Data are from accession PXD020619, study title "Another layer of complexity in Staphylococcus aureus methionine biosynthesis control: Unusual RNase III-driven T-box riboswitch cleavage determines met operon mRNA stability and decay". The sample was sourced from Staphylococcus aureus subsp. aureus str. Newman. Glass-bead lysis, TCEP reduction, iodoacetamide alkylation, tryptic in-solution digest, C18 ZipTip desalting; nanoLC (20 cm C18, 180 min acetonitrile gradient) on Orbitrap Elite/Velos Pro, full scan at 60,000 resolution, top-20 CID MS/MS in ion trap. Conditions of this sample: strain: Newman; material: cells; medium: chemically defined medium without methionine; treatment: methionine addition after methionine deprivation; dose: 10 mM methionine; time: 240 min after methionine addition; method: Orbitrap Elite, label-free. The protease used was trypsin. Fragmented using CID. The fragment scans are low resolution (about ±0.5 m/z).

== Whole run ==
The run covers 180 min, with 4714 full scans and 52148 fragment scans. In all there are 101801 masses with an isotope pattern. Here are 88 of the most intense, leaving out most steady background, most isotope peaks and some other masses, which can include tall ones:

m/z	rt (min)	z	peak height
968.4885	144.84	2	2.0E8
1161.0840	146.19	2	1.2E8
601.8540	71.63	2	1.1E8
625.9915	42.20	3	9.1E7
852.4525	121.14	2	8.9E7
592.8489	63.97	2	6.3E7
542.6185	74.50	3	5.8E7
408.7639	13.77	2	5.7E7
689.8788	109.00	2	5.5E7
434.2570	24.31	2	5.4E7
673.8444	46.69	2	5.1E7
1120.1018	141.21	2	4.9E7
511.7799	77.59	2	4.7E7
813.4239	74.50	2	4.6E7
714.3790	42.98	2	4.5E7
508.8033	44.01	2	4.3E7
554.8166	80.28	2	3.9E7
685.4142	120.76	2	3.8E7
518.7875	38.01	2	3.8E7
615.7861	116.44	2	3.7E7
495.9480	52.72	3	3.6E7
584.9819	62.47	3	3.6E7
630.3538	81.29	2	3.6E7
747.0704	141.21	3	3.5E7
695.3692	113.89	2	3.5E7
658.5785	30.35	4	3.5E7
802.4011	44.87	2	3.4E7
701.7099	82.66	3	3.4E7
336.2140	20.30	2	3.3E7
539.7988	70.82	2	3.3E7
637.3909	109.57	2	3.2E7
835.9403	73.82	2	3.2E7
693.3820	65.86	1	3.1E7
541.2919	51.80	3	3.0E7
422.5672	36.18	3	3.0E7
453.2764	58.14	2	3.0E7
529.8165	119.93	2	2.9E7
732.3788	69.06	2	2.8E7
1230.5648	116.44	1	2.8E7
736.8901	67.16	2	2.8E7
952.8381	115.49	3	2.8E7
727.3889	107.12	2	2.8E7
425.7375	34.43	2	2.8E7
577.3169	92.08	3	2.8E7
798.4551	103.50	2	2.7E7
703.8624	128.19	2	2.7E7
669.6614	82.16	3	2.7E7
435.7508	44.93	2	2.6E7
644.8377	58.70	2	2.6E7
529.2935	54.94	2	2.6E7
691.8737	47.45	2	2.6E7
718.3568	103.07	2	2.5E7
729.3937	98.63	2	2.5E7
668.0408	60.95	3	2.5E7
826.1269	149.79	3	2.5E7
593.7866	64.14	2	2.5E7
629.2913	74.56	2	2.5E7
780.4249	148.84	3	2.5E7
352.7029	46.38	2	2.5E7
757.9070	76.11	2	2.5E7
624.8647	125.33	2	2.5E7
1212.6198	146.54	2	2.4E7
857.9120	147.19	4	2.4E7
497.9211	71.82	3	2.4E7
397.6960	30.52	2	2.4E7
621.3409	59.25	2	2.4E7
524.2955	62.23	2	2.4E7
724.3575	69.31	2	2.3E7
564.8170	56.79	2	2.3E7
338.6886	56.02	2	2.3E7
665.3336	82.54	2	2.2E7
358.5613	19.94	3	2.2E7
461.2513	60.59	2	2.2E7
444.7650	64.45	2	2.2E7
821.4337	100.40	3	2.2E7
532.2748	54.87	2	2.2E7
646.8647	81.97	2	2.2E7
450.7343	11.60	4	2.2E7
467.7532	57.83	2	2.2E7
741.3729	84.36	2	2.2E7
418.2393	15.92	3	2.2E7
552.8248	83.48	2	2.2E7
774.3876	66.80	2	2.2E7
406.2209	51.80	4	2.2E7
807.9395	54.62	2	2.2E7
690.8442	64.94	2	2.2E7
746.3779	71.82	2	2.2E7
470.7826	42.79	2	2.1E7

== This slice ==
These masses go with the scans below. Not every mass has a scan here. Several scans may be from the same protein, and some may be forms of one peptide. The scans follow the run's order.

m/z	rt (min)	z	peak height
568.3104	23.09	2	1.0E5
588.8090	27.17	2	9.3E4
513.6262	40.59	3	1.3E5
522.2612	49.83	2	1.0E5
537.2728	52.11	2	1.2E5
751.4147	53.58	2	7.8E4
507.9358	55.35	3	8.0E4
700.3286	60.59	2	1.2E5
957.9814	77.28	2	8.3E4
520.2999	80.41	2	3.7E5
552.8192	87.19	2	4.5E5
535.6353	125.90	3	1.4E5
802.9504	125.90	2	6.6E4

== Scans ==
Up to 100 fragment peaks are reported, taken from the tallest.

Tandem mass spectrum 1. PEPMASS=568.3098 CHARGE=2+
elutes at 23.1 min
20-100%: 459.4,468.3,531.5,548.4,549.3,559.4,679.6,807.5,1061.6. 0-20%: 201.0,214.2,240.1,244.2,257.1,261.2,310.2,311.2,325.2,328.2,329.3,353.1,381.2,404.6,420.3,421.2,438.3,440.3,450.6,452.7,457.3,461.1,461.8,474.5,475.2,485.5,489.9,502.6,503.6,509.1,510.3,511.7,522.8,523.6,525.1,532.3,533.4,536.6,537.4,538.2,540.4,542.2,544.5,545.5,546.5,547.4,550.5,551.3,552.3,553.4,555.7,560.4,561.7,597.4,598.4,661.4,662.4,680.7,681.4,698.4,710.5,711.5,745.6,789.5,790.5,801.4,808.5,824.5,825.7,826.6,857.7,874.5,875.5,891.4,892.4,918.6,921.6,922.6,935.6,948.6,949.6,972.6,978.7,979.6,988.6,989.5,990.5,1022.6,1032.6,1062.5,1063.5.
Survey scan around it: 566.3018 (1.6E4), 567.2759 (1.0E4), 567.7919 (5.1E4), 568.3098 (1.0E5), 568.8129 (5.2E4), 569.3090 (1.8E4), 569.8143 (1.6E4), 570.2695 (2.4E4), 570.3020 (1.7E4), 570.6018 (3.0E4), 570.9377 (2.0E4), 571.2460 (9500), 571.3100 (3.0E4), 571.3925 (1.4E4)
Labelled peaks: 310.2 y2, 420.3 y3-H2O, 438.3 y3, 440.3 b4-NH3, 457.3 b4, 468.3 y7²⁺, 511.7 y8²⁺, 548.4 y4-H2O, 549.3 y4-NH3, 559.4 prec-H2O²⁺, 679.6 y5, 680.7 y5 iso1, 681.4 b6-NH3, 698.4 b6, 807.5 y6, 808.5 y6 iso1, 826.6 b7, 935.6 y7, 972.6 b8-NH3, 989.5 b8, 990.5 b8 iso1, 1022.6 y8
Leading candidate: LSQQIQQYK
Confidence: very high
From: Chromosome partition protein Smc (smc, A0A0H3K892)

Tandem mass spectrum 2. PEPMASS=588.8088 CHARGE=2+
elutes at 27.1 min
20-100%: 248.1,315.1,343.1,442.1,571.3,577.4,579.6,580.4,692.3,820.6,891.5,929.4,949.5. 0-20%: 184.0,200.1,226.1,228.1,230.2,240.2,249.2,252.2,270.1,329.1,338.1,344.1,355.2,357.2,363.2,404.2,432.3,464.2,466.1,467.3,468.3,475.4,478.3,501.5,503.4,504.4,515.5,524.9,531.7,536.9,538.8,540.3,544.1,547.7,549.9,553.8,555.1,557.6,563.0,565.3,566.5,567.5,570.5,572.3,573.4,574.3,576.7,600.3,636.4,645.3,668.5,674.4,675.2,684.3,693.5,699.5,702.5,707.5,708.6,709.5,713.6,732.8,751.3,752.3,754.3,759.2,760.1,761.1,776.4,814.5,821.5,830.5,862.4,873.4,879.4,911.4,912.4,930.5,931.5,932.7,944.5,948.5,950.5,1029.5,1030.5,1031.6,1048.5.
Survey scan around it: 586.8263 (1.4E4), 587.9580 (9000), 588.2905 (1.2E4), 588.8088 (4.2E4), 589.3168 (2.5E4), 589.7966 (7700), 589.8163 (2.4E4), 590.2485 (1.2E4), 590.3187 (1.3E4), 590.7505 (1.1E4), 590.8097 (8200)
Labelled peaks: 200.1 a2, 228.1 b2, 230.2 y2-H2O, 248.1 y2, 329.1 a3, 357.2 b3, 363.2 y3, 464.2 y4, 468.3 b4-NH3, 577.4 y5, 579.6 prec-H2O²⁺, 600.3 b5, 674.4 y6-H2O, 675.2 y6-H2O iso1, 692.3 y6, 693.5 y6 iso1, 814.5 b7, 820.6 y7, 821.5 y7 iso1, 911.4 b8-H2O, 912.4 b8-NH3, 929.4 b8, 930.5 b8 iso1, 949.5 y8, 950.5 y8 iso1, 1030.5 b9
Leading candidate: NIEKDLTDTK
Confidence: very high
From: Chromosome partition protein Smc (smc, A0A0H3K892)

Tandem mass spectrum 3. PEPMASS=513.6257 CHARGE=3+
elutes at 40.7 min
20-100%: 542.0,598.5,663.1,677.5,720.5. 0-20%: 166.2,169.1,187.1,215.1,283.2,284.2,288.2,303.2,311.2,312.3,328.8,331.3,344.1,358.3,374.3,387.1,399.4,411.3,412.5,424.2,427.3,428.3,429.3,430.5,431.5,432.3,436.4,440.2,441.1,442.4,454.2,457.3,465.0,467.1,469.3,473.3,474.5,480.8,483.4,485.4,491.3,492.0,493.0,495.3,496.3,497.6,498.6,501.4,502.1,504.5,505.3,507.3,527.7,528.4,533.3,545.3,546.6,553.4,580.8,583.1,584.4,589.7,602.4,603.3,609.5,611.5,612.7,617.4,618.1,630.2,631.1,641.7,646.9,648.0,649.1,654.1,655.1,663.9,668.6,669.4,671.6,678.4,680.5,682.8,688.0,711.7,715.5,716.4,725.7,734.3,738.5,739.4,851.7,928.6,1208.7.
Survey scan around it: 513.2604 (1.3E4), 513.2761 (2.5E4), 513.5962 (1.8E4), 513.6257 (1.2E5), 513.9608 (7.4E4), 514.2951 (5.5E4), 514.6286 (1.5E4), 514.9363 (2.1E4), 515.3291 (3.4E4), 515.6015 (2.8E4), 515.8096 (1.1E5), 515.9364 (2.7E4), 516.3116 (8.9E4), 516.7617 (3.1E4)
Labelled peaks: 187.1 a2, 215.1 b2, 331.3 y2, 344.1 b3, 436.4 y11-H2O³⁺, 485.4 y8²⁺, 542.0 y9²⁺, 598.5 y10²⁺, 654.1 y11-H2O²⁺, 663.1 y11²⁺, 720.5 y12²⁺
Leading candidate: VDEILNAKPIDRR
Confidence: very high
From: Chromosome partition protein Smc (smc, A0A0H3K892)

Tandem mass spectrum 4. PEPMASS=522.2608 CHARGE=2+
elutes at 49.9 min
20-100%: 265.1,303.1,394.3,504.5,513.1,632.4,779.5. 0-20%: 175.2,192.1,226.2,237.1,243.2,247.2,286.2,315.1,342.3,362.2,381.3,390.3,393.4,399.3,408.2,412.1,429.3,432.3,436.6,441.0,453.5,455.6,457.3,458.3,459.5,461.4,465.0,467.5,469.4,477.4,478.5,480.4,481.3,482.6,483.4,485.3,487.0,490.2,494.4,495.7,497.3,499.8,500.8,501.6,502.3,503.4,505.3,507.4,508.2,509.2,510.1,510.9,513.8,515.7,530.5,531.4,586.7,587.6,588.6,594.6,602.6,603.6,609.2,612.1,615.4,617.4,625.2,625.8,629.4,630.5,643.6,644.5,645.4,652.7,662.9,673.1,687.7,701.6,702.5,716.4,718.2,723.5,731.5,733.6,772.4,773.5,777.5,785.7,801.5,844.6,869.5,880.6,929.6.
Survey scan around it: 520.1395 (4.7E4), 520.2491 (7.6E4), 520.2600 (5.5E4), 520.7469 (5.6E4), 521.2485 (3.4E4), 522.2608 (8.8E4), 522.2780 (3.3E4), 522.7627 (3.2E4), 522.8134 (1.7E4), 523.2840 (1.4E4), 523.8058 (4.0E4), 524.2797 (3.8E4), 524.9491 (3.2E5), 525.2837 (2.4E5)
Labelled peaks: 175.2 y1, 237.1 a2, 247.2 b2-H2O, 265.1 b2, 303.1 y2, 390.3 y6²⁺, 394.3 b3-H2O, 412.1 b3, 432.3 y3, 497.3 a4, 502.3 y4-NH3, 513.1 prec-H2O²⁺, 632.4 y5, 779.5 y6
Leading candidate: YTFLSEQR
Confidence: very high
From: Chromosome partition protein Smc (smc, A0A0H3K892)

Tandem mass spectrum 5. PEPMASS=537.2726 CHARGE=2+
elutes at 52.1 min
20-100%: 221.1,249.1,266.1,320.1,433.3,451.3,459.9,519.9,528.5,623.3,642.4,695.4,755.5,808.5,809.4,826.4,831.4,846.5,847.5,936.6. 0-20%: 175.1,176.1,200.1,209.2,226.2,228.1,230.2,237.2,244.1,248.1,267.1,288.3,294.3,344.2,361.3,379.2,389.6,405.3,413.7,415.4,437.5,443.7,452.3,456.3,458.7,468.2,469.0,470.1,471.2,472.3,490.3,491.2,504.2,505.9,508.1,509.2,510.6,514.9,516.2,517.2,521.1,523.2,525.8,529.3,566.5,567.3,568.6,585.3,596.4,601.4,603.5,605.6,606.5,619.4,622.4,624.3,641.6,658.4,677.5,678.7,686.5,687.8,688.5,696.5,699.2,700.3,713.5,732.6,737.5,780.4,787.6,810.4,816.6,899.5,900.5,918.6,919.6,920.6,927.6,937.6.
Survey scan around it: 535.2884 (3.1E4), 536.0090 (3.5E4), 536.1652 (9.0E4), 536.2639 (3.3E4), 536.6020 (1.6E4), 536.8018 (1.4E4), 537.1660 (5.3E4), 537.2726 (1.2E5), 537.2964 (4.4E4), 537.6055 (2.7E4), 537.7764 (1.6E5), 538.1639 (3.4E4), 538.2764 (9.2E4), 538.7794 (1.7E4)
Labelled peaks: 175.1 y1, 248.1 b2-H2O, 249.1 b2-NH3, 266.1 b2, 288.3 y2, 361.3 b3-H2O, 379.2 b3, 433.3 y3-H2O, 451.3 y3, 452.3 y3 iso1, 490.3 b4-H2O, 528.5 prec-H2O²⁺, 566.5 y4, 567.3 y4 iso1, 623.3 b5, 624.3 b5 iso1, 695.4 y5, 696.5 y5 iso1, 808.5 y6, 809.4 y6 iso1, 899.5 b7, 936.6 y7, 937.6 y7 iso1
Leading candidate: HQLEDYLR
Confidence: very high
From: Chromosome partition protein Smc (smc, A0A0H3K892)

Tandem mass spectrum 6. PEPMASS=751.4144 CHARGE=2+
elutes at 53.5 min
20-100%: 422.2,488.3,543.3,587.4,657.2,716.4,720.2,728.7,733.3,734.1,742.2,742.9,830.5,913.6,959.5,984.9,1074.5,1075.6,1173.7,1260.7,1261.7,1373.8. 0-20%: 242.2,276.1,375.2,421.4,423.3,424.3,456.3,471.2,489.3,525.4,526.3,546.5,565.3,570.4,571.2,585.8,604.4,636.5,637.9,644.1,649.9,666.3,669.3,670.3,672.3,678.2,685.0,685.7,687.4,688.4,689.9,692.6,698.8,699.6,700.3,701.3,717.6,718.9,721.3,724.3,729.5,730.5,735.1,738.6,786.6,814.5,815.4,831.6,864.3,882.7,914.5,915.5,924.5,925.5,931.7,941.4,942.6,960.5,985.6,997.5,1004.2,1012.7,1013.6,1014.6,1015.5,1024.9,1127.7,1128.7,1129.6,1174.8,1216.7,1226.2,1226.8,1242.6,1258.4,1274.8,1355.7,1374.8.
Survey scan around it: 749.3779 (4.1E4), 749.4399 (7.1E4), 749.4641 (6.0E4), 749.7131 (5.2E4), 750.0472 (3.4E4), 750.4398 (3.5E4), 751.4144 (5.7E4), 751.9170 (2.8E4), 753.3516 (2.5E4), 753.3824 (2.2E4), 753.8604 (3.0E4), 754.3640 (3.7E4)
Labelled peaks: 242.2 b2, 276.1 y2, 375.2 y3, 488.3 y4, 489.3 y4 iso1, 525.4 b5-H2O, 543.3 b5, 570.4 y5-NH3, 587.4 y5, 672.3 b6, 687.4 y12²⁺, 716.4 y6, 717.6 y6 iso1, 742.2 prec-H2O²⁺, 830.5 y7, 831.6 y7 iso1, 915.5 b8, 959.5 y8, 960.5 y8 iso1, 997.5 b9-NH3, 1014.6 b9, 1015.5 b9 iso1, 1074.5 y9, 1075.6 y9 iso1, 1127.7 b10, 1128.7 b10 iso1, 1173.7 y10, 1174.8 y10 iso1, 1242.6 y11-H2O, 1260.7 y11, 1261.7 y11 iso1, 1355.7 y12-H2O, 1373.8 y12, 1374.8 y12 iso1
Leading candidate: KLSVDENEVIVTR
Confidence: very high
From: Chromosome partition protein Smc (smc, A0A0H3K892)

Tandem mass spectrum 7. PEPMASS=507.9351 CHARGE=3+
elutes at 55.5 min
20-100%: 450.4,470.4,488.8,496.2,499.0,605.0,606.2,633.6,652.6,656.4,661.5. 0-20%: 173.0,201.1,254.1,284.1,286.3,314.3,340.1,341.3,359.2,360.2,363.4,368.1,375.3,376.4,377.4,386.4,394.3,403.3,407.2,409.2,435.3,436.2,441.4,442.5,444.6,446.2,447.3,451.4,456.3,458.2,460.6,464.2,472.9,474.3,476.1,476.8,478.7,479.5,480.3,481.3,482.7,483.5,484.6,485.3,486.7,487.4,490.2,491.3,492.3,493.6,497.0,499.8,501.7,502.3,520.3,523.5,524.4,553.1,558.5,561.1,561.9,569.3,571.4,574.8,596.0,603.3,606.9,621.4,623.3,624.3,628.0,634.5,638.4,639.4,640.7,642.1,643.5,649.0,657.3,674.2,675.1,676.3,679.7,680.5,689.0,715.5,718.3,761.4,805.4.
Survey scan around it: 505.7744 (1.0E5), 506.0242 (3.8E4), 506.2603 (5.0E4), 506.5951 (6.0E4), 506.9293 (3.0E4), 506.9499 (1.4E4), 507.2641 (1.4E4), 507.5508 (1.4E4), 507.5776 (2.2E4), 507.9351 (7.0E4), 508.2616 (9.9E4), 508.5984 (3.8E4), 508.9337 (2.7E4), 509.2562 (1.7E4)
Labelled peaks: 173.0 a2, 201.1 b2, 314.3 b3, 407.2 y3, 490.2 y4-H2O, 491.3 y4-NH3, 492.3 y4-NH3 iso1, 499.0 b9-H2O²⁺, 605.0 y10²⁺, 661.5 y11²⁺, 718.3 y12²⁺
Leading candidate: SILSQKDELTTMR
Confidence: high
From: Chromosome partition protein Smc (smc, A0A0H3K892)

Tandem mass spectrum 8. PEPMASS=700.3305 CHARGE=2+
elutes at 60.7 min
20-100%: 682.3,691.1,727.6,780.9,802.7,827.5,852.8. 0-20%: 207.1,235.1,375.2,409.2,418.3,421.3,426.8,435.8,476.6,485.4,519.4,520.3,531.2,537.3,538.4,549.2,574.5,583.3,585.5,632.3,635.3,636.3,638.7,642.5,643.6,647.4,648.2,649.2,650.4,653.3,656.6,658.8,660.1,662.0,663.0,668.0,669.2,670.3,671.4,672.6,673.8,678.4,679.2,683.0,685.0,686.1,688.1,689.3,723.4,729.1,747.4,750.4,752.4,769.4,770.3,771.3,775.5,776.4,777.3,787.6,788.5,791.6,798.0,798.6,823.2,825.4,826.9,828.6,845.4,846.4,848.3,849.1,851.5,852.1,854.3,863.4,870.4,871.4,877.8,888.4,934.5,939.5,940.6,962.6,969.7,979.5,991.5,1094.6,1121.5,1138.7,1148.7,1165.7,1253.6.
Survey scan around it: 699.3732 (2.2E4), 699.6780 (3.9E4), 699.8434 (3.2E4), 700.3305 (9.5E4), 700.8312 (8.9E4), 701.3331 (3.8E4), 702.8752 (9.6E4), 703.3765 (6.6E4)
Labelled peaks: 207.1 a2, 235.1 b2, 409.2 y3, 421.3 b4, 537.3 y4, 538.4 y4 iso1, 549.2 b5, 583.3 y10²⁺, 632.3 b6-H2O, 636.3 y5, 691.1 prec-H2O²⁺, 747.4 b7-NH3, 750.4 y6, 845.4 b8-H2O, 851.5 y7, 863.4 b8, 979.5 y8, 991.5 b9, 1094.6 y9, 1121.5 b10-NH3, 1138.7 b10, 1165.7 y10, 1253.6 b11
Leading candidate: SFADQTNVQFDK
Confidence: very high
From: Chromosome partition protein Smc (smc, A0A0H3K892)

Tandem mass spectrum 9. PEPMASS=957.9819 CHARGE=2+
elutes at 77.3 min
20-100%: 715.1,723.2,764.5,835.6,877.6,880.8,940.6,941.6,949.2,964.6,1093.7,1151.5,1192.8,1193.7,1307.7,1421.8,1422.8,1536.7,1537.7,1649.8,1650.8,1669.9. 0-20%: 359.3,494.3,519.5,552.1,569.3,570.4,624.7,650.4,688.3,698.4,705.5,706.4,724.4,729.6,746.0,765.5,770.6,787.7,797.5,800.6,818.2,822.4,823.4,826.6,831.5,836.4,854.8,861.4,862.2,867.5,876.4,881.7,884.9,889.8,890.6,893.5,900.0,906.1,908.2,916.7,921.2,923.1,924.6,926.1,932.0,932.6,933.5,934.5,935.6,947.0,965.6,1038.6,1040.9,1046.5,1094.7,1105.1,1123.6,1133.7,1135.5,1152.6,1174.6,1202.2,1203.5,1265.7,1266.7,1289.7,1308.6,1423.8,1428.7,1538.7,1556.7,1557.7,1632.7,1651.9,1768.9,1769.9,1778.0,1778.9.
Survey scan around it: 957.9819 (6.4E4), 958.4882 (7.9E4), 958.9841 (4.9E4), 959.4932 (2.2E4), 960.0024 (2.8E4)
Labelled peaks: 359.3 y3, 494.3 b4, 650.4 y5, 706.4 b6-NH3, 723.2 b6, 764.5 y6, 765.5 y6 iso1, 822.4 b7, 823.4 b7 iso1, 835.6 b14²⁺, 877.6 y7, 889.8 y15²⁺, 933.5 b8-H2O, 934.5 b8-NH3, 935.6 b8-NH3 iso1, 949.2 prec-H2O²⁺, 964.6 y8, 965.6 y8 iso1, 1038.6 b9, 1093.7 y9, 1094.7 y9 iso1, 1123.6 a10, 1133.7 b10-H2O, 1151.5 b10, 1152.6 b10 iso1, 1174.6 y10-H2O, 1192.8 y10, 1193.7 y10 iso1, 1265.7 b11, 1289.7 y11-H2O, 1307.7 y11, 1308.6 y11 iso1, 1421.8 y12, 1422.8 y12 iso1, 1428.7 b12, 1536.7 y13, 1537.7 y13 iso1, 1556.7 b13, 1557.7 b13 iso1, 1649.8 y14, 1650.8 y14 iso1, 1669.9 b14, 1768.9 b15, 1769.9 b15 iso1, 1778.0 y15, 1778.9 y15 iso1
Leading candidate: HQLDNDVESLNYQLVK
Confidence: very high
From: Chromosome partition protein Smc (smc, A0A0H3K892)

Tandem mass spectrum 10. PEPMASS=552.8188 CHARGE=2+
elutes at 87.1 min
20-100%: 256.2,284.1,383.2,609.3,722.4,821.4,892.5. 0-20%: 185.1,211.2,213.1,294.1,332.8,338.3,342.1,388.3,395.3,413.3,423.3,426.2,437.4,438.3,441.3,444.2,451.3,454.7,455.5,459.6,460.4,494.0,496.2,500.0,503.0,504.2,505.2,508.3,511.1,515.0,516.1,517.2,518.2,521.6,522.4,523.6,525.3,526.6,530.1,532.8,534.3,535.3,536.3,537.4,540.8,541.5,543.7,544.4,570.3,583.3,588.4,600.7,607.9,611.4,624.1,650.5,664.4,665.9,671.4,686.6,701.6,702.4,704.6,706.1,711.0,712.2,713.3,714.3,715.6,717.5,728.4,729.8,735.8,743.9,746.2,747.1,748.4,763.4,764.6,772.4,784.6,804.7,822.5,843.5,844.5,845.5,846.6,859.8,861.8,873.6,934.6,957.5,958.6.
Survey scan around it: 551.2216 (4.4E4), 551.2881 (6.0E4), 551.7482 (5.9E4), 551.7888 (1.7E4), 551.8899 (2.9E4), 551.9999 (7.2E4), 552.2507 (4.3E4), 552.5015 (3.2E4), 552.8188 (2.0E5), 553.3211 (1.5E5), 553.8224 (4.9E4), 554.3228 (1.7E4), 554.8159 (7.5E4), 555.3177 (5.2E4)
Labelled peaks: 185.1 a2, 213.1 b2, 388.3 y3, 413.3 a4, 441.3 b4, 496.2 y8²⁺, 517.2 y4, 518.2 y4 iso1, 543.7 prec-H2O²⁺, 664.4 y5, 763.4 y6, 764.6 y6 iso1, 845.5 b7, 846.6 b7 iso1, 892.5 y7, 958.6 b8
Leading candidate: LVEVFEQLK
Confidence: very high
From: Chromosome partition protein Smc (smc, A0A0H3K892)

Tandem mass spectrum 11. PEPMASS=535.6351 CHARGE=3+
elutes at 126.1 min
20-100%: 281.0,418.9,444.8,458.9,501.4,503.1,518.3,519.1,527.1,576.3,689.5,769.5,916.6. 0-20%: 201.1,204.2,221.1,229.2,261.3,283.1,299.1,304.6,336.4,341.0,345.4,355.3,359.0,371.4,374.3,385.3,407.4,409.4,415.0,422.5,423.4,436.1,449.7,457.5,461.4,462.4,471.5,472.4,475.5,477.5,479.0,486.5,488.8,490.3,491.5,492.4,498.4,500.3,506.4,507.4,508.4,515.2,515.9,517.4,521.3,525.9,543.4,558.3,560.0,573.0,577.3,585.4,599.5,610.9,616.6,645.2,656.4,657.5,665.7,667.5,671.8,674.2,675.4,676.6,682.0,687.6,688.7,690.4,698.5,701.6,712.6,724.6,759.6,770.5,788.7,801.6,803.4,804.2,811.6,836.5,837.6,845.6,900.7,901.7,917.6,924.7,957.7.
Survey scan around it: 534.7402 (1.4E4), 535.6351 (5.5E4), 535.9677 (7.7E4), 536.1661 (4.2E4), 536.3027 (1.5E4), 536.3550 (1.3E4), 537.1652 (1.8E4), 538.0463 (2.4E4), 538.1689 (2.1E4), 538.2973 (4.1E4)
Labelled peaks: 204.2 y2, 345.4 y7²⁺, 374.3 y4, 385.3 b7²⁺, 418.9 y8²⁺, 458.9 b8²⁺, 461.4 y5, 462.4 y5 iso1, 573.0 b10²⁺, 576.3 y6, 577.3 y6 iso1, 656.4 b6, 657.5 b6 iso1, 689.5 y7, 690.4 y7 iso1, 701.6 b13²⁺, 769.5 b7, 770.5 b7 iso1, 836.5 y8, 837.6 y8 iso1, 916.6 b8, 917.6 b8 iso1
Leading candidate: LKDIADLFLDSGLGK
Confidence: very high
From: Chromosome partition protein Smc (smc, A0A0H3K892)

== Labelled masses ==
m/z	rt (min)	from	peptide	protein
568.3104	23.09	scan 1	LSQQIQQYK	smc
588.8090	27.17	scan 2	NIEKDLTDTK	smc
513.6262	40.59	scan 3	VDEILNAKPIDRR	smc
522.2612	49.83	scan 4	YTFLSEQR	smc
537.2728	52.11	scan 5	HQLEDYLR	smc
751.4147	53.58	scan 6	KLSVDENEVIVTR	smc
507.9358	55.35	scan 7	SILSQKDELTTMR	smc
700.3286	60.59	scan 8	SFADQTNVQFDK	smc
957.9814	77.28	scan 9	HQLDNDVESLNYQLVK	smc
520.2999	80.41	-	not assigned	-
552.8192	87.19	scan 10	LVEVFEQLK	smc
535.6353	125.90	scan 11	LKDIADLFLDSGLGK	smc
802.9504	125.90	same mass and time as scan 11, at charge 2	LKDIADLFLDSGLGK	smc

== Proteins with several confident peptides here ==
- Scans 1, 2, 3, 4, 5, 6, 7, 8, 9, 10 and 11: 11 peptides of Chromosome partition protein Smc (smc, A0A0H3K892). These scans cover residues 14-25, 91-103, 122-136, 147-159, 266-274, 278-293, 421-429, 458-467, 672-692 and 1001-1008 of its 1188 residues.